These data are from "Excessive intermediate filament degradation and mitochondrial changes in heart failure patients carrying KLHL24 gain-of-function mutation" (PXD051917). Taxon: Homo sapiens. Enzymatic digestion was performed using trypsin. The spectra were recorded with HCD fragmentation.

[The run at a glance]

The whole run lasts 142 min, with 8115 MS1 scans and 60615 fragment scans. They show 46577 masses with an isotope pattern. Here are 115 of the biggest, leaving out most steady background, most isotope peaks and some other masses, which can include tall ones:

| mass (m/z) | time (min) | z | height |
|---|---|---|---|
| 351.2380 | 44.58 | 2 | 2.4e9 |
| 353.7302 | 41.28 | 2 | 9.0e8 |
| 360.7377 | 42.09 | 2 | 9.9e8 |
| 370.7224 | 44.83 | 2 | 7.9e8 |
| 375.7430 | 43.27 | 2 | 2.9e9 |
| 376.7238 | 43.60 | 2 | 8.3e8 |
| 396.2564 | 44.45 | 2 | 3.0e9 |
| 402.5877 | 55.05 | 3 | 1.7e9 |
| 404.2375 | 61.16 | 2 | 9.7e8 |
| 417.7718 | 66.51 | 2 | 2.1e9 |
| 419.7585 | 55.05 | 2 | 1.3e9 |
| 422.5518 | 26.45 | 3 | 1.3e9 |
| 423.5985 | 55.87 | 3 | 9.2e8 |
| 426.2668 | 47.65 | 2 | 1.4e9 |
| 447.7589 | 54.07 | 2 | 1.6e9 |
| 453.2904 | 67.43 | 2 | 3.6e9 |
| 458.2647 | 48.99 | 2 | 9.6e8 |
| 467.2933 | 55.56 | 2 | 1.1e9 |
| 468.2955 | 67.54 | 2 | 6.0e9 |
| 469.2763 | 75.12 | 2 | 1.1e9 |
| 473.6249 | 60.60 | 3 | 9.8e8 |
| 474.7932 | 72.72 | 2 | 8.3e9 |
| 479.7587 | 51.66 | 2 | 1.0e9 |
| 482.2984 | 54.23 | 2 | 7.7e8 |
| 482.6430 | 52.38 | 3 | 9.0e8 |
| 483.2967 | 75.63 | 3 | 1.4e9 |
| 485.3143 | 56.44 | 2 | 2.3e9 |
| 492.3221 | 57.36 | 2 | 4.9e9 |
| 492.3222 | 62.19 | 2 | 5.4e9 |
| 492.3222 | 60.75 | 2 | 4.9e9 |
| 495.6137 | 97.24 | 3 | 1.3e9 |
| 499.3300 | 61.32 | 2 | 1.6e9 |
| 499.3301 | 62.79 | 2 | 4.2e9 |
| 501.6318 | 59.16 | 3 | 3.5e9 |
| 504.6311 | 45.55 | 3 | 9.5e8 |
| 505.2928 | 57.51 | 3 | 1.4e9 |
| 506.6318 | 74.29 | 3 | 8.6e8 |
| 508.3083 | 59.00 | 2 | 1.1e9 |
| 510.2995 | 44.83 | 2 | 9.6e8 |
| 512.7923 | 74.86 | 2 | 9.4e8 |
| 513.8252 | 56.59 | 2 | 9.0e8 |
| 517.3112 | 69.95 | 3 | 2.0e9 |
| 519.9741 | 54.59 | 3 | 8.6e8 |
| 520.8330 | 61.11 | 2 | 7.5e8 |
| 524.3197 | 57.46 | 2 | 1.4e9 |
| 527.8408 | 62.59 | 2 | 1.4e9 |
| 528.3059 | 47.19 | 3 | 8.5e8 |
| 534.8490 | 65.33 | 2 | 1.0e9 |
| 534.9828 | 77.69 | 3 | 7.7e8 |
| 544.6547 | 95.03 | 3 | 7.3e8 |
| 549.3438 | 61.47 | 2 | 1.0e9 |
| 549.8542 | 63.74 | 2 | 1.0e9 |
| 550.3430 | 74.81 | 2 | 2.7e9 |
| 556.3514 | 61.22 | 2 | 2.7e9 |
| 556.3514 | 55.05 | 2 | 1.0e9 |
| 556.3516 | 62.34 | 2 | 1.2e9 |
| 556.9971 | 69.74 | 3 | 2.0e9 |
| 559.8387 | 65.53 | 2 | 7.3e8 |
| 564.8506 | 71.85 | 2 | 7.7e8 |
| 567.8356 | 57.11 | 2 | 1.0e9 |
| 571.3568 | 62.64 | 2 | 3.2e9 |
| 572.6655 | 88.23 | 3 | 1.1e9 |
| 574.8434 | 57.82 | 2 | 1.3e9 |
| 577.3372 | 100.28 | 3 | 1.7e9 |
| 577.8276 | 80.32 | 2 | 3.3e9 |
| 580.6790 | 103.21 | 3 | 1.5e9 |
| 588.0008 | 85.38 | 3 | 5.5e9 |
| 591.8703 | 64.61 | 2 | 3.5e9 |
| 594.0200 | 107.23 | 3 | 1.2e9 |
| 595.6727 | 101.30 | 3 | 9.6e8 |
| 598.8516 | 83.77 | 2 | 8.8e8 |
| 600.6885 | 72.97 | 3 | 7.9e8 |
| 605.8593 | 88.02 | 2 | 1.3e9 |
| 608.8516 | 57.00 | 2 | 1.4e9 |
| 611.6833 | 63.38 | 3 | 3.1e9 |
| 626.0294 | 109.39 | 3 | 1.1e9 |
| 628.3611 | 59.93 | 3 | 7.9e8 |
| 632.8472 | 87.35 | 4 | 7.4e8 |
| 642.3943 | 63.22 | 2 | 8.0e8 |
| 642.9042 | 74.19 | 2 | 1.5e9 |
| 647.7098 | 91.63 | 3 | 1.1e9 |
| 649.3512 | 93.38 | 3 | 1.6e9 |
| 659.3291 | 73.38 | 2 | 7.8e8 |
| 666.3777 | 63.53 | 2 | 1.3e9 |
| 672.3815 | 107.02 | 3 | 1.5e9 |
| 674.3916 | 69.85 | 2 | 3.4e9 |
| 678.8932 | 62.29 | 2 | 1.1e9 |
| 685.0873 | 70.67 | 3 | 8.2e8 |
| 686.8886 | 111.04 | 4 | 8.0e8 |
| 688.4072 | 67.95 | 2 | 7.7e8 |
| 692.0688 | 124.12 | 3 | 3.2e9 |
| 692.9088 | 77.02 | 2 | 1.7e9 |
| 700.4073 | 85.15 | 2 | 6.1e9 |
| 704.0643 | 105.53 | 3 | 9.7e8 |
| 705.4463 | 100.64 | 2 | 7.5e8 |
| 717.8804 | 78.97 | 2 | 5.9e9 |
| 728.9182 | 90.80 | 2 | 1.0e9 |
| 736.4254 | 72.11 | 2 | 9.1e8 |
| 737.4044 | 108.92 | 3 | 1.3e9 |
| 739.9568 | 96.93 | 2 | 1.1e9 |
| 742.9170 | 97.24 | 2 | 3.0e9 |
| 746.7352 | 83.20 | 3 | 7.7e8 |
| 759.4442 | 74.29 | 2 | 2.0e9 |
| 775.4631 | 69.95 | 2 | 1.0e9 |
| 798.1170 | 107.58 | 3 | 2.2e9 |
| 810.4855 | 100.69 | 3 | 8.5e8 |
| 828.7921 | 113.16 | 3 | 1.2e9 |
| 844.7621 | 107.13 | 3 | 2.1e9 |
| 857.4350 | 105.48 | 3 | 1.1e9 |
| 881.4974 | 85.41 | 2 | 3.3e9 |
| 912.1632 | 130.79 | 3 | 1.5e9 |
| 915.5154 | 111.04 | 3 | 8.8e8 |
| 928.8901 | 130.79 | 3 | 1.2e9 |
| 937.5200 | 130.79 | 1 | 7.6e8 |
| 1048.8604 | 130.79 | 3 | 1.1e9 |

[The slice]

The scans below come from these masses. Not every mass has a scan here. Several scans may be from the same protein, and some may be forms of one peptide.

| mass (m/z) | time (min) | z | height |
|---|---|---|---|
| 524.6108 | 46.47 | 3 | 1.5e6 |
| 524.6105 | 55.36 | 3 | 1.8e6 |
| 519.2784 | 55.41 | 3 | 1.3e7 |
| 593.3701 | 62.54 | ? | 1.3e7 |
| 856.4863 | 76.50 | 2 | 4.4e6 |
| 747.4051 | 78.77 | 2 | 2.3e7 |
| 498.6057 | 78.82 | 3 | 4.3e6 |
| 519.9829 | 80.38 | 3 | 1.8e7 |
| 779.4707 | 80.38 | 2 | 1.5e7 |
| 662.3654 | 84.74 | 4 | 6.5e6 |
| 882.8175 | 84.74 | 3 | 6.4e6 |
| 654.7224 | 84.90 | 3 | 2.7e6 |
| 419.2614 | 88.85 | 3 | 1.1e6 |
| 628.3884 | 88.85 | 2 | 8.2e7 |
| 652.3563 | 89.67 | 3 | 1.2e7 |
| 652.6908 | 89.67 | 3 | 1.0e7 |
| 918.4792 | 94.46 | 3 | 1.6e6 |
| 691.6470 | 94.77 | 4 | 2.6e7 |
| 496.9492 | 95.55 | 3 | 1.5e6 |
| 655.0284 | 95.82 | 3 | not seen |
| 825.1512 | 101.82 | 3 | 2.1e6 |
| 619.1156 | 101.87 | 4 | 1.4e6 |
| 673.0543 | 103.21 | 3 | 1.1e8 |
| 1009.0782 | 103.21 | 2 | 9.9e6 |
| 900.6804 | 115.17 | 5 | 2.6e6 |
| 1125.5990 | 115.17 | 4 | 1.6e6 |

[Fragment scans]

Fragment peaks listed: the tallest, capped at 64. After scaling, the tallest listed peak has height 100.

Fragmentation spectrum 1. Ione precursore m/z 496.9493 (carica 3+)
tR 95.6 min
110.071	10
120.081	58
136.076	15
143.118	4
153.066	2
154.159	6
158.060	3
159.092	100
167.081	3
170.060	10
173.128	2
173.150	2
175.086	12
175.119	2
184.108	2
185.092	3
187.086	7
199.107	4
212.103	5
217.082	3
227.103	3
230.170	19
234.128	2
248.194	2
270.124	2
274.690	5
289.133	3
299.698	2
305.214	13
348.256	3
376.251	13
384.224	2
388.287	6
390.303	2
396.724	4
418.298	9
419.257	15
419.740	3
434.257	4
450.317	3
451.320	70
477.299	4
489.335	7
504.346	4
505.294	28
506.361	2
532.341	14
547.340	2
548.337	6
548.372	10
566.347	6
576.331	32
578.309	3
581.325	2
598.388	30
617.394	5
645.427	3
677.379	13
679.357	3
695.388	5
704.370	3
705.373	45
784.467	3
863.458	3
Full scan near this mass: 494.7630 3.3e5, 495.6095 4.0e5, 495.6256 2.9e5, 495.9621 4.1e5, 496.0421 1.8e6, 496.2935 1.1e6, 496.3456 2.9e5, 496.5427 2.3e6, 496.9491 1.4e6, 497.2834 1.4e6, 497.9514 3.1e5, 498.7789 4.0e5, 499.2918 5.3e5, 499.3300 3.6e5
Candidate sequences:
#1 [TMTpro]-AEAEWFK[TMTpro]	95%
From: Titin (TTN, Q8WZ42)
Interpreted peaks: y1+ +K[TMTpro] (451.320); y2+ +F (598.388); y2++ (299.698); y3+ +W (784.467); b1+ +[TMTpro]-A (376.251); b2+ +E (505.294); b3+ +A (576.331); b4+ +E (705.373); y3-NH3++ (384.224); a1+ (348.256); a2+ (477.299); a3+ (548.337); a4+ (677.379); F immonium (120.081); W immonium (159.092); cleaved tag (305.214)

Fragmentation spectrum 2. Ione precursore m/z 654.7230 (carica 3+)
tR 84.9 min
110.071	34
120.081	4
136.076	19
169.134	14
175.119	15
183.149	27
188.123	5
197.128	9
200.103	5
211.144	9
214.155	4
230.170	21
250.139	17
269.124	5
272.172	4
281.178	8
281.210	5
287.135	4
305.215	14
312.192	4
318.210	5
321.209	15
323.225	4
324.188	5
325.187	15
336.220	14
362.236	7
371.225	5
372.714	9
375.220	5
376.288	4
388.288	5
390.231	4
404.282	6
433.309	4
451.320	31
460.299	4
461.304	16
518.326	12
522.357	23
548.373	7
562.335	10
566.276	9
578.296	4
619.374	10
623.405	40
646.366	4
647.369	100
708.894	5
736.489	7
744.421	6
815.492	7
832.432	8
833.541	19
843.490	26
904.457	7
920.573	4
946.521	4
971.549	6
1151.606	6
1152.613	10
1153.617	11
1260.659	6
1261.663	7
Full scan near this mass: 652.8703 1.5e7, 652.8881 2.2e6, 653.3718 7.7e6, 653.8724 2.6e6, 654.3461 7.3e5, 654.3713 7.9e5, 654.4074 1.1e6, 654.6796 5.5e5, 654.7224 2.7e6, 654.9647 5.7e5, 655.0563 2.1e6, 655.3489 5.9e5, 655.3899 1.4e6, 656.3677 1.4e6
Candidate sequences:
#1 [TMTpro]-GVGEPVQASPITAK[TMTpro]	99%
From: Titin (TTN, Q8WZ42)
Interpreted peaks: y1+ +K[TMTpro] (451.320); y2+ +A (522.357); y3+ +T (623.405); y4+ +I (736.489); y5+ +P (833.541); y6+ +S (920.573); b1+ +[TMTpro]-G (362.236); b2+ +V (461.304); b3+ +G (518.326); b4+ +E (647.369); b5+ +P (744.421); b6+ +V (843.490); b7+ +Q (971.549); a2+ (433.309); a4+ (619.374); a6+ (815.492); int(PV-CO) (169.134); int(PI-CO) (183.149); int(PV) (197.128); int(QA) (200.103); int(PI) (211.144); int(QAS-H2O) (269.124); int(QAS) (287.135); int(PIT) (312.192); int(PVQ) (325.187); cleaved tag (305.215)

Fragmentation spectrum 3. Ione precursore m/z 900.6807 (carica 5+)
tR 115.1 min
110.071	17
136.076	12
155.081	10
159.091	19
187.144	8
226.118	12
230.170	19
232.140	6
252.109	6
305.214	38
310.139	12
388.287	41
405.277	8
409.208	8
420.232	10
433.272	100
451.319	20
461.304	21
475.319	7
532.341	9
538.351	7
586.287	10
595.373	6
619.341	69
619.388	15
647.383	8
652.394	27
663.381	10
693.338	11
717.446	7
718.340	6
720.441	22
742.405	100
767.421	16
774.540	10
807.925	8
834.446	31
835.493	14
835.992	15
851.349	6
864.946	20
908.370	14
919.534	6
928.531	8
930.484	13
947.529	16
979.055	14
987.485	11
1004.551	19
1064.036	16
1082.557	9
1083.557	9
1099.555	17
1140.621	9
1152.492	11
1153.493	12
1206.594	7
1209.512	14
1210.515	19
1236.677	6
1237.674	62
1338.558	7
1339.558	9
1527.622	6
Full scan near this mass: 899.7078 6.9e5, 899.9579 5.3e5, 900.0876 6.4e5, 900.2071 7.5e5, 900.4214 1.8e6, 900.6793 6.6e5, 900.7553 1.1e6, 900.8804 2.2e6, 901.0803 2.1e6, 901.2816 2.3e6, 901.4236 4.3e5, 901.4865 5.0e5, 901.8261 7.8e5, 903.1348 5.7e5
Candidate sequences:
#1 [TMTpro]-QPPDPPVDVEVHNPTAEAMTITWK[TMTpro]PPLYDGGSK[TMTpro]	99%
From: Titin (TTN, Q8WZ42)
Interpreted peaks: y1+ +K[TMTpro] (451.319); y2+ +S (538.351); y3+ +G (595.373); y4+ +G (652.394); y5+ +D (767.421); y6+ +Y (930.484); y8+ +PL (1140.621); y9+ +P (1237.674); y9++ (619.341); y10++ +K[TMTpro] (835.493); y11++ +W (928.531); y12++ +T (979.055); b1+ +[TMTpro]-Q (433.272); b4+ +PPD (742.405); b12++ (807.925); b13++ +N (864.946); b17++ (1064.036); b18++ +A (1099.555); y11-H2O++ (919.534); b20-H2O++ (1206.594); a1+ (405.277); int(HN) (252.109); int(PPD) (310.139); int(DPPV) (409.208); int(PPLYD) (586.287); int(WK[TMTpro]) (619.388); H immonium (110.071); Y immonium (136.076); W immonium (159.091); cleaved tag (305.214); y10++ isotope (835.992)

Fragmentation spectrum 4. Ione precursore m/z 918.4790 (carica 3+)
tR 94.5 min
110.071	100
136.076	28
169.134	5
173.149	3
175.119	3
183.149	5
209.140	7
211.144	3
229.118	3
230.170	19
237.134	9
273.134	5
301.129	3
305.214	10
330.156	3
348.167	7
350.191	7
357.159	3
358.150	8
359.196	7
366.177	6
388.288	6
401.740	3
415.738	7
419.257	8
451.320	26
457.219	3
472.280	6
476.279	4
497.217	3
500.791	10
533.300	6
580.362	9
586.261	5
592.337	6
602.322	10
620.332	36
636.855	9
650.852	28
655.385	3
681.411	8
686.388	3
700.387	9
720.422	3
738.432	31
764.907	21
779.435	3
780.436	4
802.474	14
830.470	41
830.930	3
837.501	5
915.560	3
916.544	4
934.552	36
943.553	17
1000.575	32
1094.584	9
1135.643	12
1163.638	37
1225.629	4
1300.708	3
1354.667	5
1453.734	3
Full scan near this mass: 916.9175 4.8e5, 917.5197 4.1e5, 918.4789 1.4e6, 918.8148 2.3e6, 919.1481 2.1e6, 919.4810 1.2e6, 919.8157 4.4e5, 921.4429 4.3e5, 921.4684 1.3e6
Candidate sequences:
#1 [TMTpro]-NGGSPIIGYHVEMC[Carbamidomethyl]PVGTEK[TMTpro]	99%
From: Titin (TTN, Q8WZ42)
Interpreted peaks: y1+ +K[TMTpro] (451.320); y2+ +E (580.362); y3+ +T (681.411); y4+ +G (738.432); y5+ +V (837.501); y6+ +P (934.552); y7+ +C[Carbamidomethyl] (1094.584); y8+ +M (1225.629); y9+ +E (1354.667); y10+ +V (1453.734); b1+ +[TMTpro]-N (419.257); b2+ +G (476.279); b3+ +G (533.300); b4+ +S (620.332); b6+ +PI (830.470); b7+ +I (943.553); b8+ +G (1000.575); b9+ +Y (1163.638); b10+ +H (1300.708); b10++ (650.852); b11++ +V (700.387); b12++ +E (764.907); y4-H2O+ (720.422); y6-H2O+ (916.544); b4-H2O+ (602.322); a4+ (592.337); a6+ (802.474); a7+ (915.560); a9+ (1135.643); int(PI-CO) (183.149); int(HV-CO) (209.140); int(PI) (211.144); int(VE) (229.118); int(HV) (237.134); int(YH-CO) (273.134); int(YH) (301.129); int(HVE-H2O) (348.167); int(C[Carbamidomethyl]PV) (357.159); int(GYH) (358.150); int(HVE) (366.177); int(GYHV) (457.219); int(HVEM) (497.217); H immonium (110.071); Y immonium (136.076); cleaved tag (305.214)

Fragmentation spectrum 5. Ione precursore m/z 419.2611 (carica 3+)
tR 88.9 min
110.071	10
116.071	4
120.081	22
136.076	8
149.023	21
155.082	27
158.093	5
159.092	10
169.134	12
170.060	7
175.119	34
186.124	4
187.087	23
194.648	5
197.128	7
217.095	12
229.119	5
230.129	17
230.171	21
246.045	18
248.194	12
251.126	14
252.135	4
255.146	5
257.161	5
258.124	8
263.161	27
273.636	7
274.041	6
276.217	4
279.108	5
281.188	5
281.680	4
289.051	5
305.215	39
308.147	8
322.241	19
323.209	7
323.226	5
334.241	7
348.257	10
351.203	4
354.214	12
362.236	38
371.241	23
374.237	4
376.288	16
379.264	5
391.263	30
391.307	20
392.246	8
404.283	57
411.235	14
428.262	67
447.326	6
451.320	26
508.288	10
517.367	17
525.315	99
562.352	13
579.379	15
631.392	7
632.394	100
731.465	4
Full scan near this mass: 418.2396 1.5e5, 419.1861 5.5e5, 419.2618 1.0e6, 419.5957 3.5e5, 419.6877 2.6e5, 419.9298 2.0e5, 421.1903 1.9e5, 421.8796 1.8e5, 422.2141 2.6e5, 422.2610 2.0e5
Candidate sequences:
#1 [TMTpro]-VIDVPGPVR	99%
From: Titin (TTN, Q8WZ42)
Interpreted peaks: y1+ +R (175.119); y3+ +PV (371.241); y3++ (186.124); y4+ +G (428.262); y5+ +P (525.315); y5++ (263.161); b1+ +[TMTpro]-V (404.283); b2+ +I (517.367); b3+ +D (632.394); b4+ +V (731.465); y1-NH3+ (158.093); y2-NH3+ (257.161); y3-NH3+ (354.214); y4-NH3+ (411.235); y5-NH3+ (508.288); a1+ (376.288); int(PG) (155.082); int(VP-CO) (169.134); int(VP) (197.128); int(ID) (229.119); int(PGP) (252.135); int(VPGP) (351.203); cleaved tag (305.215)

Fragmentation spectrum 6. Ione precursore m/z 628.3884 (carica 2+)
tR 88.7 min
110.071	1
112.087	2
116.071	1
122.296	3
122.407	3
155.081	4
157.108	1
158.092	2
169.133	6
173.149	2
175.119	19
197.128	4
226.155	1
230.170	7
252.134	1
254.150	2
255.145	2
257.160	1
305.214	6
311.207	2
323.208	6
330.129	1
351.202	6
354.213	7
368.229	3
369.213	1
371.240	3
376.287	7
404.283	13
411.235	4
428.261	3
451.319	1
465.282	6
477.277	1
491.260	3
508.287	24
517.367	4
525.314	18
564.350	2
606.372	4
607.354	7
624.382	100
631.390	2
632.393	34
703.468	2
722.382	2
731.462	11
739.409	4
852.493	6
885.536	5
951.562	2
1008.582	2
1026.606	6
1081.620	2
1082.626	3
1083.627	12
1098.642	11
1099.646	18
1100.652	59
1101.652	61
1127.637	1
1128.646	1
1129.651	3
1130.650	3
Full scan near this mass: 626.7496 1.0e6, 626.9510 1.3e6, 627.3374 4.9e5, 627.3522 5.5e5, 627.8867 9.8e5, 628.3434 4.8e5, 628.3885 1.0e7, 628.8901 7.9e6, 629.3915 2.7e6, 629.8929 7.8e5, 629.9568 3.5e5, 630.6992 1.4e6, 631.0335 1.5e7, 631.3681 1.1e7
The same neutral mass as scan 5, at another charge and at about the same time. The peaks in common include scan 5's b1+, b2+, b3+, b4+, y1+, y3+, y4+ and y5+.
Candidate sequences:
#1 [TMTpro]-VIDVPGPVR	99%
From: Titin (TTN, Q8WZ42)
Interpreted peaks: y1+ +R (175.119); y3+ +PV (371.240); y4+ +G (428.261); y5+ +P (525.314); y6+ +V (624.382); y7+ +D (739.409); y8+ +I (852.493); b1+ +[TMTpro]-V (404.283); b2+ +I (517.367); b3+ +D (632.393); b4+ +V (731.462); b6+ +PG (885.536); y1-H2O+ (157.108); y1-NH3+ (158.092); y2-NH3+ (257.160); y3-NH3+ (354.213); y4-NH3+ (411.235); y5-NH3+ (508.287); y6-NH3+ (607.354); y7-NH3+ (722.382); a1+ (376.287); a4+ (703.468); int(PG) (155.081); int(VP-CO) (169.133); int(VP) (197.128); int(PGP) (252.134); int(VPG) (254.150); int(VPGP) (351.202); R-NH3 immonium (112.087); cleaved tag (305.214)

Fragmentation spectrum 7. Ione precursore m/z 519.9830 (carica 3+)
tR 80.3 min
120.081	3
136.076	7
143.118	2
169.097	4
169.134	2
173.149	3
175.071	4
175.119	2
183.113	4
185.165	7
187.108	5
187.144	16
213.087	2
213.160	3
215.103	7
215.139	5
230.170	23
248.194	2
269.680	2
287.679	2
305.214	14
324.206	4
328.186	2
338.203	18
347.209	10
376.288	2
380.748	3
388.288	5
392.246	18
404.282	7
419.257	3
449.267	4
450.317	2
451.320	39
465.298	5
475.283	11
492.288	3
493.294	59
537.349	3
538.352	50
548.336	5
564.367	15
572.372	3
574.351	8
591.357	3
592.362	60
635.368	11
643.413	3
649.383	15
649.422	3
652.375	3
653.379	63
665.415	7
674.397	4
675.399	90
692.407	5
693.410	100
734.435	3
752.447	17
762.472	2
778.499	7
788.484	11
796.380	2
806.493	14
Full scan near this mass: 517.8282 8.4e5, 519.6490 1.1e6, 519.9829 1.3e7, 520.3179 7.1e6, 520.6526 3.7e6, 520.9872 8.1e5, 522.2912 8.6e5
Candidate sequences:
#1 [TMTpro]-STVTIVDSK[TMTpro]	99%
From: Titin (TTN, Q8WZ42)
Interpreted peaks: y1+ +K[TMTpro] (451.320); y2+ +S (538.352); y2++ (269.680); y3+ +D (653.379); y4+ +V (752.447); b1+ +[TMTpro]-S (392.246); b2+ +T (493.294); b3+ +V (592.362); b4+ +T (693.410); b5+ +I (806.493); y3-H2O+ (635.368); y4-H2O+ (734.435); b2-H2O+ (475.283); b3-H2O+ (574.351); b4-H2O+ (675.399); b5-H2O+ (788.484); a2+ (465.298); a3+ (564.367); a4+ (665.415); a5+ (778.499); int(IV-CO) (185.165); int(VD-CO) (187.108); int(TI-CO) (187.144); int(IV) (213.160); int(VD) (215.103); int(TI) (215.139); int(IVD) (328.186); cleaved tag (305.214)

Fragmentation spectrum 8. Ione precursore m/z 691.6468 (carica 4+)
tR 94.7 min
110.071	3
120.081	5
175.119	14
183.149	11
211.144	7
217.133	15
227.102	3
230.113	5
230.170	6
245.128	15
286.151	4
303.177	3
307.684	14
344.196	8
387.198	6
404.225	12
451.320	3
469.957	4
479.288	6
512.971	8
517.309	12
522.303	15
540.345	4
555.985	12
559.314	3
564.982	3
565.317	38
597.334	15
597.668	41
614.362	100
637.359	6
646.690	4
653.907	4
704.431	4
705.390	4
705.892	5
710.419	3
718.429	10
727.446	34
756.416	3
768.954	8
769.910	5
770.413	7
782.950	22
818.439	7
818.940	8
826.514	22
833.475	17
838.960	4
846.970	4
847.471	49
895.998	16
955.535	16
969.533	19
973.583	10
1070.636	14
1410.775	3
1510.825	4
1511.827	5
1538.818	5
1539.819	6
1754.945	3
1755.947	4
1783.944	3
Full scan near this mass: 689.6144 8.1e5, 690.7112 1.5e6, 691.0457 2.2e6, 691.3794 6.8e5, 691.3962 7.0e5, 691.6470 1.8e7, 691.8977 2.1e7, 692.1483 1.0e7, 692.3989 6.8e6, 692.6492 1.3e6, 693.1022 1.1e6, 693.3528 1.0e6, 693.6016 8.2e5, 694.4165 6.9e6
Candidate sequences:
#1 [TMTpro]-RK[TMTpro]GEVQEEEPFVLPLTQR	99%
From: Titin (TTN, Q8WZ42)
Interpreted peaks: y1+ +R (175.119); y2+ +Q (303.177); y3+ +T (404.225); y4+ +L (517.309); y5+ +P (614.362); y5++ (307.684); y6+ +L (727.446); y7+ +V (826.514); y8+ +F (973.583); y9+ +P (1070.636); b4++ (540.345); b6++ +VQ (653.907); b7++ +E (718.429); b7+++ (479.288); b8++ +E (782.950); b8+++ (522.303); b9++ +E (847.471); b9+++ (565.317); b10++ +P (895.998); b10+++ (597.668); b11++ +F (969.533); b11+++ (646.690); y2-NH3+ (286.151); y3-NH3+ (387.198); y5-NH3+ (597.334); y6-NH3+ (710.419); b9-NH3++ (838.960); int(LP-CO) (183.149); int(LP) (211.144); int(PF-CO) (217.133); int(EP) (227.102); int(TQ) (230.113); int(PF) (245.128); int(PFV) (344.196); F immonium (120.081)

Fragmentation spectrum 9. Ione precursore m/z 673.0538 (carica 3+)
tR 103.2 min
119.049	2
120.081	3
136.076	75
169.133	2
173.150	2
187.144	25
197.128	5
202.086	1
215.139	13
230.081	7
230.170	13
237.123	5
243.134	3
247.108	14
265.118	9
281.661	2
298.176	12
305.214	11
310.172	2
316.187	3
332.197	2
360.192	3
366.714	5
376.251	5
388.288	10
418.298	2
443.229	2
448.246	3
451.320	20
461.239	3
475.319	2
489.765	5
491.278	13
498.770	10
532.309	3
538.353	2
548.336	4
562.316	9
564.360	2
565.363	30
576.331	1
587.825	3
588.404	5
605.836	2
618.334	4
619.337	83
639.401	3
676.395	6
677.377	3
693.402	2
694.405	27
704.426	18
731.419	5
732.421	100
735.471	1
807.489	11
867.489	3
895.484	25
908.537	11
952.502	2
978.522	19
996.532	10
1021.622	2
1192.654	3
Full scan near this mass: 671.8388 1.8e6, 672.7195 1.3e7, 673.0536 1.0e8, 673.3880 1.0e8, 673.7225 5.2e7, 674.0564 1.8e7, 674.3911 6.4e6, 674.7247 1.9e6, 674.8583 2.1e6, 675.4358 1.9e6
Candidate sequences:
#1 [TMTpro]-ADAGIYTITLENK[TMTpro]	99%
From: Titin (TTN, Q8WZ42)
Interpreted peaks: y1+ +K[TMTpro] (451.320); y2+ +N (565.363); y3+ +E (694.405); y4+ +L (807.489); y5+ +T (908.537); y6+ +I (1021.622); b1+ +[TMTpro]-A (376.251); b2+ +D (491.278); b3+ +A (562.316); b4+ +G (619.337); b5+ +I (732.421); b6+ +Y (895.484); b7+ +T (996.532); y2-NH3+ (548.336); y3-H2O+ (676.395); y3-NH3+ (677.377); b7-H2O+ (978.522); b9-H2O+ (1192.654); a5+ (704.426); a6+ (867.489); int(TI-CO) (187.144); int(TI-H2O) (197.128); int(TI) (215.139); int(YT-CO) (237.123); int(LE) (243.134); int(YT-H2O) (247.108); int(YT) (265.118); int(TIT-H2O) (298.176); int(TIT) (316.187); Y immonium (136.076); cleaved tag (305.214)

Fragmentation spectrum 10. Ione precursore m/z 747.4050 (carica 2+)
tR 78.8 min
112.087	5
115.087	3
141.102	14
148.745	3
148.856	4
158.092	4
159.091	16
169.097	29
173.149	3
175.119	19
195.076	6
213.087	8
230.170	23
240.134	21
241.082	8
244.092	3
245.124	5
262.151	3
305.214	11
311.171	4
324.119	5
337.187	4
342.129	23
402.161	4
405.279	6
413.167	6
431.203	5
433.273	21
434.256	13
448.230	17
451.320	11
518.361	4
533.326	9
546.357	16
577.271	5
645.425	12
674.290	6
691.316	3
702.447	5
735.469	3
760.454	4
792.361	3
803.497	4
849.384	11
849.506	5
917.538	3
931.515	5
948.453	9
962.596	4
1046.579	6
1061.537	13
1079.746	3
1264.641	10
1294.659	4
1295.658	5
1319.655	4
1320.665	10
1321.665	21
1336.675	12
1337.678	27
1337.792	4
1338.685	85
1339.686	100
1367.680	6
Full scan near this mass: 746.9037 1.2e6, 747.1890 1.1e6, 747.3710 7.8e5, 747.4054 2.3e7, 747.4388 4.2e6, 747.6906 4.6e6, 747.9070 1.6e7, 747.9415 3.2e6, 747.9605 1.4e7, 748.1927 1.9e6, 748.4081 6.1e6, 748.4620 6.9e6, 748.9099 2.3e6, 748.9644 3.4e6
Candidate sequences:
#1 [TMTpro]-QLVGTNEWSR	99%
From: Titin (TTN, Q8WZ42)
Interpreted peaks: y1+ +R (175.119); y2+ +S (262.151); y3+ +W (448.230); y4+ +E (577.271); y5+ +N (691.316); y6+ +T (792.361); y7+ +G (849.384); y8+ +V (948.453); y9+ +L (1061.537); b1+ +[TMTpro]-Q (433.273); b2+ +L (546.357); b3+ +V (645.425); b4+ +G (702.447); b5+ +T (803.497); b6+ +N (917.538); b7+ +E (1046.579); y1-NH3+ (158.092); y2-NH3+ (245.124); y3-NH3+ (431.203); y5-NH3+ (674.290); a1+ (405.279); a2+ (518.361); int(GTNE) (402.161); R-NH3 immonium (112.087); W immonium (159.091); cleaved tag (305.214)
Further peaks fit a co-eluting peptide: [TMTpro]-EVINGNIK[TMTpro] (2+, m/z 747.96): y1+ (451.320); b2+ (533.326); y4+ (735.469); b4+ (760.454); y5+ (849.506); b6+ (931.515); y6+ (962.596)

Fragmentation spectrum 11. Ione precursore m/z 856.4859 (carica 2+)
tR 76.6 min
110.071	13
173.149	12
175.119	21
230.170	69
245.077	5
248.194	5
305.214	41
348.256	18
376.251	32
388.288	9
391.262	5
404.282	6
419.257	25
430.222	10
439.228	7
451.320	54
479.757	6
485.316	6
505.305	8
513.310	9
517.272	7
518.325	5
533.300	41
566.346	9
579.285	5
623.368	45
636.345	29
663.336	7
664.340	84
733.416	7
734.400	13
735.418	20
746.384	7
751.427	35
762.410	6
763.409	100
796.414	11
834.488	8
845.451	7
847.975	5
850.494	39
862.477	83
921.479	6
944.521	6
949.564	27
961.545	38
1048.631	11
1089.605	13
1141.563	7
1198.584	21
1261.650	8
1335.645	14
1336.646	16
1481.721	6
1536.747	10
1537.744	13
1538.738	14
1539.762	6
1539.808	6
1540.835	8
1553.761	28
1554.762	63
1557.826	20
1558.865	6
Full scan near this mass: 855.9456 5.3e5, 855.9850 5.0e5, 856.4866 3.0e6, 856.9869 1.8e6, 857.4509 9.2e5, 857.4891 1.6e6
Candidate sequences:
#1 [TMTpro]-NNMVVVQGDK[TMTpro]	99%
From: Titin (TTN, Q8WZ42)
Interpreted peaks: y1+ +K[TMTpro] (451.320); y2+ +D (566.346); y3+ +G (623.368); y4+ +Q (751.427); y5+ +V (850.494); y6+ +V (949.564); y7+ +V (1048.631); b1+ +[TMTpro]-N (419.257); b2+ +N (533.300); b3+ +M (664.340); b4+ +V (763.409); b5+ +V (862.477); b6+ +V (961.545); b7+ +Q (1089.605); b9+ +GD (1261.650); y4-H2O+ (733.416); y4-NH3+ (734.400); b4-NH3+ (746.384); b5-NH3+ (845.451); b6-NH3+ (944.521); a1+ (391.262); a2+ (505.305); a3+ (636.345); a4+ (735.418); a5+ (834.488); precursor-NH3++ (847.975); cleaved tag (305.214)

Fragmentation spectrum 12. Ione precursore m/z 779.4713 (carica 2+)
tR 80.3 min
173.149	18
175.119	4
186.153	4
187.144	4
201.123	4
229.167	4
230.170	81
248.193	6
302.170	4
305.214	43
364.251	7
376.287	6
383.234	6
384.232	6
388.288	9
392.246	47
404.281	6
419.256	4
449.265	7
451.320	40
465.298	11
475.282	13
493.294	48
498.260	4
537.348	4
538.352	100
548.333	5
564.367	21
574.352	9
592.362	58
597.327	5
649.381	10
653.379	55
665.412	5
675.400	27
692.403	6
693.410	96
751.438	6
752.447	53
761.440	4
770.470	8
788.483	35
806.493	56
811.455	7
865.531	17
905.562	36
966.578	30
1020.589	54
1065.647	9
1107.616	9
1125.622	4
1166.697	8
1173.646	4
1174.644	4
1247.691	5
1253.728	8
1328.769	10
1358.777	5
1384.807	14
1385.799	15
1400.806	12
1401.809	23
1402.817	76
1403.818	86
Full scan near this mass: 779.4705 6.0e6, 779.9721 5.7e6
The same neutral mass as scan 7, at another charge and at about the same time. Shared peaks include that scan's b2+, b3+, b4+, b5+, y1+, y2+, y3+ and y4+.
Candidate sequences:
#1 [TMTpro]-STVTIVDSK[TMTpro]	99%
From: Titin (TTN, Q8WZ42)
Interpreted peaks: y1+ +K[TMTpro] (451.320); y2+ +S (538.352); y3+ +D (653.379); y4+ +V (752.447); y5+ +I (865.531); y6+ +T (966.578); y7+ +V (1065.647); y8+ +T (1166.697); b1+ +[TMTpro]-S (392.246); b2+ +T (493.294); b3+ +V (592.362); b4+ +T (693.410); b5+ +I (806.493); b6+ +V (905.562); b7+ +D (1020.589); b8+ +S (1107.616); b2-H2O+ (475.282); b3-H2O+ (574.352); b4-H2O+ (675.400); b5-H2O+ (788.483); a1+ (364.251); a2+ (465.298); a3+ (564.367); a4+ (665.412); precursor-H2O++ (770.470); int(TV) (201.123); int(TVT) (302.170); cleaved tag (305.214)

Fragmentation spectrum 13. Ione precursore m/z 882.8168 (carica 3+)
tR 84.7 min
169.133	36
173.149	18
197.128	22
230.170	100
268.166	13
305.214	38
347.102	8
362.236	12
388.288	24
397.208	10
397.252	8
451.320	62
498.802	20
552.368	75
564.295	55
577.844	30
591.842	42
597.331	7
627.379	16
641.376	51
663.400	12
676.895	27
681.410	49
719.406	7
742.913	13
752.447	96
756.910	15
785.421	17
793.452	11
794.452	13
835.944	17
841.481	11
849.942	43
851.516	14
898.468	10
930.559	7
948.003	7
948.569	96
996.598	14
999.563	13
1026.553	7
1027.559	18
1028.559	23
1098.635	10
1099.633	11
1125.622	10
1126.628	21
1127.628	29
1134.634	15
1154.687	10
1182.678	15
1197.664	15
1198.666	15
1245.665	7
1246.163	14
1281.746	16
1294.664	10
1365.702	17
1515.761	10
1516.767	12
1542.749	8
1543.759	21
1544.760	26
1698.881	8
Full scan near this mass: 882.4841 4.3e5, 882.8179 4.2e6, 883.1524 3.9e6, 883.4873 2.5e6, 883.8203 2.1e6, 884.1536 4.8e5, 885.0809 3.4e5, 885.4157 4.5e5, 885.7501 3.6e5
Candidate sequences:
#1 [TMTpro]-GSDK[TMTpro]WVAC[Carbamidomethyl]GEPVAETK[TMTpro]	99%
From: Titin (TTN, Q8WZ42)
Interpreted peaks: y1+ +K[TMTpro] (451.320); y2+ +T (552.368); y3+ +E (681.410); y4+ +A (752.447); y5+ +V (851.516); y6+ +P (948.569); y8+ +GE (1134.634); y9+ +C[Carbamidomethyl] (1294.664); y10+ +A (1365.702); b1+ +[TMTpro]-G (362.236); b3+ +SD (564.295); b4+ +K[TMTpro] (996.598); b4++ (498.802); b5+ +W (1182.678); b5++ (591.842); b6+ +V (1281.746); b6++ (641.376); b7++ +A (676.895); b8++ +C[Carbamidomethyl] (756.910); b9++ +G (785.421); b10+ +E (1698.881); b10++ (849.942); b11++ +P (898.468); b12++ +V (948.003); y3-H2O+ (663.400); y6-H2O+ (930.559); a5+ (1154.687); int(PV-CO) (169.133); int(PV) (197.128); int(PVA) (268.166); int(C[Carbamidomethyl]GE) (347.102); int(EPVA) (397.208); cleaved tag (305.214)

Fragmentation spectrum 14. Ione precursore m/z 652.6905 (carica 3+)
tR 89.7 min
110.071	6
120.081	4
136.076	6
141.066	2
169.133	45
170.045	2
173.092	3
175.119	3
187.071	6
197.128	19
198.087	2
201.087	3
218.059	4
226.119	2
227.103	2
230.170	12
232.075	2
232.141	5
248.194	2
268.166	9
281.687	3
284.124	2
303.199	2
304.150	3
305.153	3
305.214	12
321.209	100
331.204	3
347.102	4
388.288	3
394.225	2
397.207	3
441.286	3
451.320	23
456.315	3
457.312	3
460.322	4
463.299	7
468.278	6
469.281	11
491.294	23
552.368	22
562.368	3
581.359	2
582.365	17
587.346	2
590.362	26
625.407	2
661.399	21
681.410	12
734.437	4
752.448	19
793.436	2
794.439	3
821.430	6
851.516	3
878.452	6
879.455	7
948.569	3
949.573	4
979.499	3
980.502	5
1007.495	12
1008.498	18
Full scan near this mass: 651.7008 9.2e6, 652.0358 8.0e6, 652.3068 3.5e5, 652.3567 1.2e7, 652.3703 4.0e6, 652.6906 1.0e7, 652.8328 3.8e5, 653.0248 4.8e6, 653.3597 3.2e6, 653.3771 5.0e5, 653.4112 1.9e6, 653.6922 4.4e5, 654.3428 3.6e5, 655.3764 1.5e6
Candidate sequences:
#1 [TMTpro]-WVAC[Carbamidomethyl]GEPVAETK[TMTpro] as its M+1 isotope	99%
From: Titin (TTN, Q8WZ42)
Interpreted peaks: y1+ +K[TMTpro] (451.320); y2+ +T (552.368); y3+ +E (681.410); y4+ +A (752.448); y5+ +V (851.516); y6+ +P (948.569); b1+ +[TMTpro]-W (491.294); b2+ +V (590.362); b3+ +A (661.399); b4+ +C[Carbamidomethyl] (821.430); b5+ +G (878.452); b6+ +E (1007.495); y4-H2O+ (734.437); a1+ (463.299); a2+ (562.368); a4+ (793.436); a6+ (979.499); int(PVA) (268.166); int(GEP) (284.124); int(C[Carbamidomethyl]GE) (347.102); int(EPVA) (397.207); cleaved tag (305.214); a4+ isotope (794.439); b5+ isotope (879.455); y6+ isotope (949.573); a6+ isotope (980.502); b6+ isotope (1008.498)

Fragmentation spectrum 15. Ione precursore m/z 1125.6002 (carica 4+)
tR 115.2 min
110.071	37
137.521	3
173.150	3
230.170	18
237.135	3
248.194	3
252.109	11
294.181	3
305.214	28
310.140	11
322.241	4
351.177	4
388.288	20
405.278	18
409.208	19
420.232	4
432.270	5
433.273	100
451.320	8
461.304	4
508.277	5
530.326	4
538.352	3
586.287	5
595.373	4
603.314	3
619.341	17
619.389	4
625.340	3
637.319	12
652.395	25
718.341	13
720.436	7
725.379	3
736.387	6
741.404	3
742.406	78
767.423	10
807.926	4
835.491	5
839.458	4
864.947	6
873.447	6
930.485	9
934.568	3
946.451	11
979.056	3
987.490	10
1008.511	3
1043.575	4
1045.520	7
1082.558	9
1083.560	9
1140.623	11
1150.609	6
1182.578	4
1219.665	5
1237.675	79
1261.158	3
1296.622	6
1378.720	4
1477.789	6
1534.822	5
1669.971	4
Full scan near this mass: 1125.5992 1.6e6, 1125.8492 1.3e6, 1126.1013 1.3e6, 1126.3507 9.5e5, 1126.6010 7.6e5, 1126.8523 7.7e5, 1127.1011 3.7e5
The same neutral mass as scan 3, at another charge and at about the same time. Recurring here: that scan's y4+, y5+, y6+, y8+, y9+, y9++, y10++ and y12++.
Candidate sequences:
#1 [TMTpro]-QPPDPPVDVEVHNPTAEAMTITWK[TMTpro]PPLYDGGSK[TMTpro]	99%
From: Titin (TTN, Q8WZ42)
Interpreted peaks: y1+ +K[TMTpro] (451.320); y2+ +S (538.352); y3+ +G (595.373); y4+ +G (652.395); y5+ +D (767.423); y6+ +Y (930.485); y7+ +L (1043.575); y8+ +P (1140.623); y9+ +P (1237.675); y9++ (619.341); y10+ +K[TMTpro] (1669.971); y10++ (835.491); y12++ +TW (979.056); b1+ +[TMTpro]-Q (433.273); b2+ +P (530.326); b4+ +PD (742.406); b5+ +P (839.458); b8+ +PVD (1150.609); b10+ +VE (1378.720); b11+ +V (1477.789); b12++ +H (807.926); b13++ +N (864.947); y9-H2O+ (1219.665); b4-NH3+ (725.379); a1+ (405.278); int(VH) (237.135); int(HN) (252.109); int(PPV) (294.181); int(PPD) (310.140); int(VHN) (351.177); int(DPPV) (409.208); int(PPVDV) (508.277); int(PPLYD) (586.287); int(PPDPPV) (603.314); int(WK[TMTpro]) (619.389); int(PPVDVE) (637.319); int(TWK[TMTpro]) (720.436); H immonium (110.071); cleaved tag (305.214)

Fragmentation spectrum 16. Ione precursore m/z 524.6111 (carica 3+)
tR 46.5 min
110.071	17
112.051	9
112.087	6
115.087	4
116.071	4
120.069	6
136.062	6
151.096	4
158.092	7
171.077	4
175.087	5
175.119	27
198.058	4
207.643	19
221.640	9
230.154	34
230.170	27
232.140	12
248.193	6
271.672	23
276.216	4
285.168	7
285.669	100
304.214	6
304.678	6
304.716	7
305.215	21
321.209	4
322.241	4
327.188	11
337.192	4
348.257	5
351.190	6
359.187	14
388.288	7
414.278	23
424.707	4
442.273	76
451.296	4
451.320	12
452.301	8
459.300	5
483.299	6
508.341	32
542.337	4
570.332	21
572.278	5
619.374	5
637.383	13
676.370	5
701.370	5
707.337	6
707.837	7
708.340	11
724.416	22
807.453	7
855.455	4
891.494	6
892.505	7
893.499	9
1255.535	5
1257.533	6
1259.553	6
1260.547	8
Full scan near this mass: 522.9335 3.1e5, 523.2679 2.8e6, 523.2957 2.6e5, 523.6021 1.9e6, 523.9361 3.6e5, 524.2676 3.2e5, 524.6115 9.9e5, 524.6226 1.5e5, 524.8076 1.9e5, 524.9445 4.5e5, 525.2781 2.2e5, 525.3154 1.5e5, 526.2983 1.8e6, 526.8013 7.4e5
Candidate sequences:
#1 [TMTpro]-HQMM[Oxidation]SEGK[TMTpro]	50%
#2 [TMTpro]-HQM[Oxidation]MSEGK[TMTpro]	50%
From: Titin (TTN, Q8WZ42)
Interpreted peaks, assuming the first: y1+ +K[TMTpro] (451.320); y2+ +G (508.341); y3+ +E (637.383); y4+ +S (724.416); b1+ +[TMTpro]-H (442.273); b1++ (221.640); b2+ +Q (570.332); b2++ (285.669); b3+ +M (701.370); b3++ (351.190); b4++ +M[Oxidation] (424.707); y3-H2O+ (619.374); y5-CH4SO+ (807.453); a1+ (414.278); a2+ (542.337); H immonium (110.071); cleaved tag (305.215)

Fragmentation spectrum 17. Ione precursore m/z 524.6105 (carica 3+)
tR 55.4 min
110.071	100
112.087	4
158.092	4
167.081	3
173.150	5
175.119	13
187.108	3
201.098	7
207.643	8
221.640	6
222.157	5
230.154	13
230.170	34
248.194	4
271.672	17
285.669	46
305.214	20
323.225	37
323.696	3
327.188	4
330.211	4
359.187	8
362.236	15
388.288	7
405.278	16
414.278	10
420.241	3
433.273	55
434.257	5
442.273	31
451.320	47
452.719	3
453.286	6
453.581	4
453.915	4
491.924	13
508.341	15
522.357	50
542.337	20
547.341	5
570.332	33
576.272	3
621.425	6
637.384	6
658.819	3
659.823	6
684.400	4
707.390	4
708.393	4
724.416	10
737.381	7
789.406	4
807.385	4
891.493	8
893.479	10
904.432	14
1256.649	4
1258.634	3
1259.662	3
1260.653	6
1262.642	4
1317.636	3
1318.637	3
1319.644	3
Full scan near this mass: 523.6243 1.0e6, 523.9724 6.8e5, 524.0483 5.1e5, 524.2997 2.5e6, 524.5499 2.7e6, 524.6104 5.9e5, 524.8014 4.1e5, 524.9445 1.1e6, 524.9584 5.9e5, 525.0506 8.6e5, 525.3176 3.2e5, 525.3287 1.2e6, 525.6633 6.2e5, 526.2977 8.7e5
Candidate sequences:
#1 [TMTpro]-HQM[Oxidation]MSEGK[TMTpro]	90%
#2 [TMTpro]-HQMM[Oxidation]SEGK[TMTpro]	5%
From: Titin (TTN, Q8WZ42)
Interpreted peaks, assuming the first: y1+ +K[TMTpro] (451.320); y2+ +G (508.341); y3+ +E (637.384); y4+ +S (724.416); b1+ +[TMTpro]-H (442.273); b1++ (221.640); b2+ +Q (570.332); b2++ (285.669); b3++ +M[Oxidation] (359.187); y4-NH3+ (707.390); a1+ (414.278); a2+ (542.337); H immonium (110.071); cleaved tag (305.214)

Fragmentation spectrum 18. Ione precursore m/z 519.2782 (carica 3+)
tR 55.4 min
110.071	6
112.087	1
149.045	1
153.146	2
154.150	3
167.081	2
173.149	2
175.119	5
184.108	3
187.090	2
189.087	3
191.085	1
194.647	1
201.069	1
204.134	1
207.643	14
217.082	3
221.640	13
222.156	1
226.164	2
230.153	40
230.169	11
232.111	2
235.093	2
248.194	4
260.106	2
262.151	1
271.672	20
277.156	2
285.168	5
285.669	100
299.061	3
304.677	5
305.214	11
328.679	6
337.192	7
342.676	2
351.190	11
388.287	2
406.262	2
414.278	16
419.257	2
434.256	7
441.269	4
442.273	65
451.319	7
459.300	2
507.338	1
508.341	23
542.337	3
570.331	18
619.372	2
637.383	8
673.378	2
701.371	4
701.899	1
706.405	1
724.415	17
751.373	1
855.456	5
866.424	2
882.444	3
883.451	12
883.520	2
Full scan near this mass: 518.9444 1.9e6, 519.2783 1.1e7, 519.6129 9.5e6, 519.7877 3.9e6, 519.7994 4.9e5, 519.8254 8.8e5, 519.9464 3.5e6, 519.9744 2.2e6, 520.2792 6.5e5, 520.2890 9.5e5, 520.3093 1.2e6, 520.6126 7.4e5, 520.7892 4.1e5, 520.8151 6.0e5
Compared with scan 17, the neutral mass is about 16.00 Da lighter. The peaks in common include that scan's b1+, b1++, b2+, b2++, y1+, y2+, y3+ and y4+. Shifted by that mass, divided by the ion's charge: that scan's b3++ to 351.190.
Candidate sequences:
#1 [TMTpro]-HQMMSEGK[TMTpro]	99%
From: Titin (TTN, Q8WZ42)
Interpreted peaks: y1+ +K[TMTpro] (451.319); y1++ (226.164); y2+ +G (508.341); y3+ +E (637.383); y4+ +S (724.415); y5+ +M (855.456); b1+ +[TMTpro]-H (442.273); b1++ (221.640); b2+ +Q (570.331); b2++ (285.669); b3+ +M (701.371); b3++ (351.190); y3-H2O+ (619.372); y4-H2O+ (706.405); b2-NH3++ (277.156); b3-NH3++ (342.676); a1+ (414.278); a2+ (542.337); a3+ (673.378); int(SE-CO) (189.087); int(SE) (217.082); int(QM-CO) (232.111); int(QM) (260.106); H immonium (110.071); cleaved tag (305.214)

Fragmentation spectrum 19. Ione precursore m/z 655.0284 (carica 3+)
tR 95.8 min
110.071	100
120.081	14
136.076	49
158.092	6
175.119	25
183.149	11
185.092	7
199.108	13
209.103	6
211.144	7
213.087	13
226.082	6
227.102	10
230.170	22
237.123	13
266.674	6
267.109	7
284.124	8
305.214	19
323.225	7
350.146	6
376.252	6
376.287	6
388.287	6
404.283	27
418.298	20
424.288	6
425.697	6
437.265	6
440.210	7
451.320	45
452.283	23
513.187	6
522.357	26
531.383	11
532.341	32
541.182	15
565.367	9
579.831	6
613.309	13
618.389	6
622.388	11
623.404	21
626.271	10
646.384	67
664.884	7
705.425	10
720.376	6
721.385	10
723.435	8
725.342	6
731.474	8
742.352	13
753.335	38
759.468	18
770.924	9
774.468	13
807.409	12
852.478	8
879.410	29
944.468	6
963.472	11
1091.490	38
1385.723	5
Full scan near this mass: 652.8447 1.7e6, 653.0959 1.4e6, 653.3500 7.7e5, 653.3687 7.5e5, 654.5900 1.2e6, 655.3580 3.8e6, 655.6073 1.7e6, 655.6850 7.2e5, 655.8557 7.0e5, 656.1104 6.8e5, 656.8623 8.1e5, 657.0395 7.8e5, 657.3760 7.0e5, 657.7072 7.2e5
Candidate sequences:
#1 C[Carbamidomethyl]NEHLVPILTYTAK[TMTpro]	99%
From: Titin (TTN, Q8WZ42)
Interpreted peaks: y1+ +K[TMTpro] (451.320); y2+ +A (522.357); y3+ +T (623.404); b4+ (541.182); b6+ +LV (753.335); b7++ +P (425.697); b8+ +I (963.472); a4+ (513.187); a6+ (725.342); H immonium (110.071); Y immonium (136.076); cleaved tag (305.214)

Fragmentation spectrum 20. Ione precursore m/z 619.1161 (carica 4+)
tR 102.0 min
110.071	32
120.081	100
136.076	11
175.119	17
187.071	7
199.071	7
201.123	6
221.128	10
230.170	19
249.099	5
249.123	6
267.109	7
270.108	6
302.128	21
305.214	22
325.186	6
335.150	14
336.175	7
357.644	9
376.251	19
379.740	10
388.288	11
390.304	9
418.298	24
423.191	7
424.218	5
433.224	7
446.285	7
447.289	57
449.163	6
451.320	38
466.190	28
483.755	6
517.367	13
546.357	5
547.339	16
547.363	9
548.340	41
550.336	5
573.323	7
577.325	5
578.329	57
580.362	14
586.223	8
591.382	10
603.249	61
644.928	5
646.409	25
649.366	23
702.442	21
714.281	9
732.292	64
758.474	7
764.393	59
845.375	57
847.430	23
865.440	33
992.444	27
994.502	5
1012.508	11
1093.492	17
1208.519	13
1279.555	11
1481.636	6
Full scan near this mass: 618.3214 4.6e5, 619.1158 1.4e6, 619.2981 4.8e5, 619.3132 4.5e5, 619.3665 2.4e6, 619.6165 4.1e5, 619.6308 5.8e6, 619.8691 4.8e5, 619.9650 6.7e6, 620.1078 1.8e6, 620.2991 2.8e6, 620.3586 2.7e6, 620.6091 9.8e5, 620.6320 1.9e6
Candidate sequences:
#1 [TMTpro]-IVEPLK[TMTpro]DIETM[Oxidation]EK[TMTpro]	90%
From: Titin (TTN, Q8WZ42)
Interpreted peaks: y1+ +K[TMTpro] (451.320); y2+ +E (580.362); b1+ +[TMTpro]-I (418.298); b2+ +V (517.367); b3+ +E (646.409); b6++ +PLK[TMTpro] (644.928); b7++ +D (702.442); a1+ (390.304); cleaved tag (305.214)

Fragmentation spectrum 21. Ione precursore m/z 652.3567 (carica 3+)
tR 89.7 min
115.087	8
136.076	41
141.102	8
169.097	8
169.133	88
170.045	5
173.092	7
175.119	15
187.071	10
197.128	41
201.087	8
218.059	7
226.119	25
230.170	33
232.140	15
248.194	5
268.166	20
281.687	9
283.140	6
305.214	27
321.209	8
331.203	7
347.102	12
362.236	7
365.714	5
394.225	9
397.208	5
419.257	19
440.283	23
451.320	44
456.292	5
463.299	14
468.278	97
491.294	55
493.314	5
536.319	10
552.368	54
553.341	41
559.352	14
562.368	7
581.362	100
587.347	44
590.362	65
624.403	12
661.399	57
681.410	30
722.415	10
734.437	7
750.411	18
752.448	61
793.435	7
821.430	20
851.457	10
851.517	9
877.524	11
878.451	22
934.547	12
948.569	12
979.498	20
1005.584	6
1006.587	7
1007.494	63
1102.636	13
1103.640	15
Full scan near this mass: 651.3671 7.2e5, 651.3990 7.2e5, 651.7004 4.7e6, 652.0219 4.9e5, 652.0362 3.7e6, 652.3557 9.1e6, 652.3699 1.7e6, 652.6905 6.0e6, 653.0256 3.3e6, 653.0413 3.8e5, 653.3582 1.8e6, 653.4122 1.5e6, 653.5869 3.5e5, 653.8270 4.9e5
Compared with scan 13, the neutral mass is about 691.38 Da lighter. Recurring here: that scan's y1+, y2+, y3+, y4+, y5+ and y6+. Moved by the same mass: that scan's b5+ to 491.294 (b1+ here), b6+ to 590.362 (b2+ here), b10+ to 1007.494 (b6+ here).
Candidate sequences:
#1 [TMTpro]-WVAC[Carbamidomethyl]GEPVAETK[TMTpro]	99%
From: Titin (TTN, Q8WZ42)
Interpreted peaks: y1+ +K[TMTpro] (451.320); y2+ +T (552.368); y3+ +E (681.410); y4+ +A (752.448); y5+ +V (851.517); y6+ +P (948.569); b1+ +[TMTpro]-W (491.294); b2+ +V (590.362); b3+ +A (661.399); b4+ +C[Carbamidomethyl] (821.430); b5+ +G (878.451); b6+ +E (1007.494); y4-H2O+ (734.437); a1+ (463.299); a2+ (562.368); a4+ (793.435); a6+ (979.498); int(PVA) (268.166); int(C[Carbamidomethyl]GE) (347.102); int(EPVA) (397.208); cleaved tag (305.214)
Further peaks fit a co-eluting peptide: [TMTpro]-GGPAYTPAGPQVPPLAR (3+, m/z 651.70): y1+ (175.119); b2+ (419.257); y4+ (456.292); b4+ (587.347); b5+ (750.411); b6+ (851.457); y8+ (877.524); y9+ (934.547); y10+ (1005.584); y11+ (1102.636)

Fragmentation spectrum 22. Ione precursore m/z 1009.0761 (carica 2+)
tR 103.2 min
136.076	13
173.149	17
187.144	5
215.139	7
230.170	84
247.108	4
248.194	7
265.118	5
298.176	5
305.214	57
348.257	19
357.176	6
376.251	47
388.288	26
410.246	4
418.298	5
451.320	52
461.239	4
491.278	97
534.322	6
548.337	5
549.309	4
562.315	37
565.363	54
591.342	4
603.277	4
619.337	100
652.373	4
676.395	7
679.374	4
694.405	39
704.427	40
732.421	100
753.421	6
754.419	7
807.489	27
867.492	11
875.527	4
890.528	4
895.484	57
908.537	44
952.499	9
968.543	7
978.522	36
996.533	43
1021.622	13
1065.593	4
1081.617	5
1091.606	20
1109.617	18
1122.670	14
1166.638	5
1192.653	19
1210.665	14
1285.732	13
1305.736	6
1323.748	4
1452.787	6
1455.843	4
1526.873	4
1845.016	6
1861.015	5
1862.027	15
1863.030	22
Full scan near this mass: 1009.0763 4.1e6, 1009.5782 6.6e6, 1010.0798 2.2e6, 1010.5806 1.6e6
The same neutral mass as scan 9, at another charge and at about the same time. Recurring here: scan 9's b6+, b7+, y1+, y2+, y3+, y4+, y5+ and y6+.
Candidate sequences:
#1 [TMTpro]-ADAGIYTITLENK[TMTpro]	99%
From: Titin (TTN, Q8WZ42)
Interpreted peaks: y1+ +K[TMTpro] (451.320); y2+ +N (565.363); y3+ +E (694.405); y4+ +L (807.489); y5+ +T (908.537); y6+ +I (1021.622); y7+ +T (1122.670); y8+ +Y (1285.732); y10+ +GI (1455.843); y11+ +A (1526.873); b1+ +[TMTpro]-A (376.251); b2+ +D (491.278); b3+ +A (562.315); b4+ +G (619.337); b5+ +I (732.421); b6+ +Y (895.484); b7+ +T (996.533); b8+ +I (1109.617); b9+ +T (1210.665); b10+ +L (1323.748); b11+ +E (1452.787); y2-NH3+ (548.337); y3-H2O+ (676.395); y5-H2O+ (890.528); b7-H2O+ (978.522); b8-H2O+ (1091.606); b9-H2O+ (1192.653); b10-H2O+ (1305.736); a1+ (348.257); a3+ (534.322); a4+ (591.342); a5+ (704.427); a6+ (867.492); a7+ (968.543); a8+ (1081.617); int(TI-CO) (187.144); int(TI) (215.139); int(YT-H2O) (247.108); int(YT) (265.118); int(LEN) (357.176); Y immonium (136.076); cleaved tag (305.214)

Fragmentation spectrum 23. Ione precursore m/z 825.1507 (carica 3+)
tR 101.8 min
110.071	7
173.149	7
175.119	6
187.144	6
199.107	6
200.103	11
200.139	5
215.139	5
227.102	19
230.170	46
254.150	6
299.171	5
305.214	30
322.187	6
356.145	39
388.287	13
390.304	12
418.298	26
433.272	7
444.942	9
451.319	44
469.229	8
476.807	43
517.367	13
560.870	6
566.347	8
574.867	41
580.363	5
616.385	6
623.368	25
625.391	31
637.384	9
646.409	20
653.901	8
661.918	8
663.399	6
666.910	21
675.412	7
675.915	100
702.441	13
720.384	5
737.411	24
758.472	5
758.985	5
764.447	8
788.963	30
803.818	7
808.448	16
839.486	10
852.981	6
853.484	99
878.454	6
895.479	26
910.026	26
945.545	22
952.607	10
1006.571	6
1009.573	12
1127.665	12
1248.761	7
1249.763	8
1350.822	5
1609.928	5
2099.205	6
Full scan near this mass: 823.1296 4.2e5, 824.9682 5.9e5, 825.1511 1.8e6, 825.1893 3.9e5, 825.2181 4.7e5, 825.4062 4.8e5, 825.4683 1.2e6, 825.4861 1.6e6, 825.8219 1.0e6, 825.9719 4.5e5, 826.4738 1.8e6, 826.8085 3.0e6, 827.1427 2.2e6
The same neutral mass as scan 20, in a different charge state and at about the same time. The peaks in common include scan 20's b1+, b2+, b3+, b7++, y1+ and y2+.
Candidate sequences:
#1 [TMTpro]-IVEPLK[TMTpro]DIETM[Oxidation]EK[TMTpro]	90%
From: Titin (TTN, Q8WZ42)
Interpreted peaks: y1+ +K[TMTpro] (451.319); y2+ +E (580.363); b1+ +[TMTpro]-I (418.298); b2+ +V (517.367); b3+ +E (646.409); b7++ (702.441); b8++ +I (758.985); y3-CH4SO+ (663.399); y4-CH4SO+ (764.447); y6-CH4SO+ (1006.571); a1+ (390.304); precursor-CH4SO+++ (803.818); cleaved tag (305.214)

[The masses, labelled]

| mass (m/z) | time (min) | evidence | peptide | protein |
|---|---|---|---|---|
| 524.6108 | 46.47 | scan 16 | [TMTpro]-HQMM[Oxidation]SEGK[TMTpro] (site uncertain) | TTN |
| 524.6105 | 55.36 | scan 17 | [TMTpro]-HQM[Oxidation]MSEGK[TMTpro] (site uncertain) | TTN |
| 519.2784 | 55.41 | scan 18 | [TMTpro]-HQMMSEGK[TMTpro] | TTN |
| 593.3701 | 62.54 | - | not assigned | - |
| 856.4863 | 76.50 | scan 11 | [TMTpro]-NNMVVVQGDK[TMTpro] | TTN |
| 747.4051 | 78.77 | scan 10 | [TMTpro]-QLVGTNEWSR | TTN |
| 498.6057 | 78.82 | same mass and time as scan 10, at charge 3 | [TMTpro]-QLVGTNEWSR | TTN |
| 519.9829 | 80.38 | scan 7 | [TMTpro]-STVTIVDSK[TMTpro] | TTN |
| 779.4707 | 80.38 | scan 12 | [TMTpro]-STVTIVDSK[TMTpro] | TTN |
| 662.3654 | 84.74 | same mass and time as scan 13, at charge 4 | [TMTpro]-GSDK[TMTpro]WVAC[Carbamidomethyl]GEPVAETK[TMTpro] | TTN |
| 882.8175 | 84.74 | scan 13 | [TMTpro]-GSDK[TMTpro]WVAC[Carbamidomethyl]GEPVAETK[TMTpro] | TTN |
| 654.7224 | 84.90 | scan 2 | [TMTpro]-GVGEPVQASPITAK[TMTpro] | TTN |
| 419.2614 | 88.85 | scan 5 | [TMTpro]-VIDVPGPVR | TTN |
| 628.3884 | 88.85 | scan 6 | [TMTpro]-VIDVPGPVR | TTN |
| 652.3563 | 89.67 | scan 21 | [TMTpro]-WVAC[Carbamidomethyl]GEPVAETK[TMTpro] | TTN |
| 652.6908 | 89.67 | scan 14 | [TMTpro]-WVAC[Carbamidomethyl]GEPVAETK[TMTpro] as its M+1 isotope | TTN |
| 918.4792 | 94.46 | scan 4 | [TMTpro]-NGGSPIIGYHVEMC[Carbamidomethyl]PVGTEK[TMTpro] | TTN |
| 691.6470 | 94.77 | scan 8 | [TMTpro]-RK[TMTpro]GEVQEEEPFVLPLTQR | TTN |
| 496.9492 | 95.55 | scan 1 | [TMTpro]-AEAEWFK[TMTpro] | TTN |
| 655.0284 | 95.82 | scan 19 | C[Carbamidomethyl]NEHLVPILTYTAK[TMTpro] | TTN |
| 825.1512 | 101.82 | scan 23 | [TMTpro]-IVEPLK[TMTpro]DIETM[Oxidation]EK[TMTpro] | TTN |
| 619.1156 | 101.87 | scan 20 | [TMTpro]-IVEPLK[TMTpro]DIETM[Oxidation]EK[TMTpro] | TTN |
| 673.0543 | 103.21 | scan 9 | [TMTpro]-ADAGIYTITLENK[TMTpro] | TTN |
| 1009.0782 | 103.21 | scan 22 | [TMTpro]-ADAGIYTITLENK[TMTpro] | TTN |
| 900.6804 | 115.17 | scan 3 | [TMTpro]-QPPDPPVDVEVHNPTAEAMTITWK[TMTpro]PPLYDGGSK[TMTpro] | TTN |
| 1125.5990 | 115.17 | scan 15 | [TMTpro]-QPPDPPVDVEVHNPTAEAMTITWK[TMTpro]PPLYDGGSK[TMTpro] | TTN |

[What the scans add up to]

- Scans 1, 2, 3, 4, 5, 6, 7, 8, 9, 10, 11, 12, 13, 14, 15, 16, 17, 18, 19, 20, 21, 22 and 23: 15 peptides of Titin (TTN, Q8WZ42). These scans cover residues 13663-13675, 13874-13891, 13956-13962, 14013-14021, 14557-14572, 14673-14681, 14791-14804, 15238-15257, 15379-15391, 15505-15537, 15556-15569, 15663-15680 and 15968-15977 of its 34350 residues.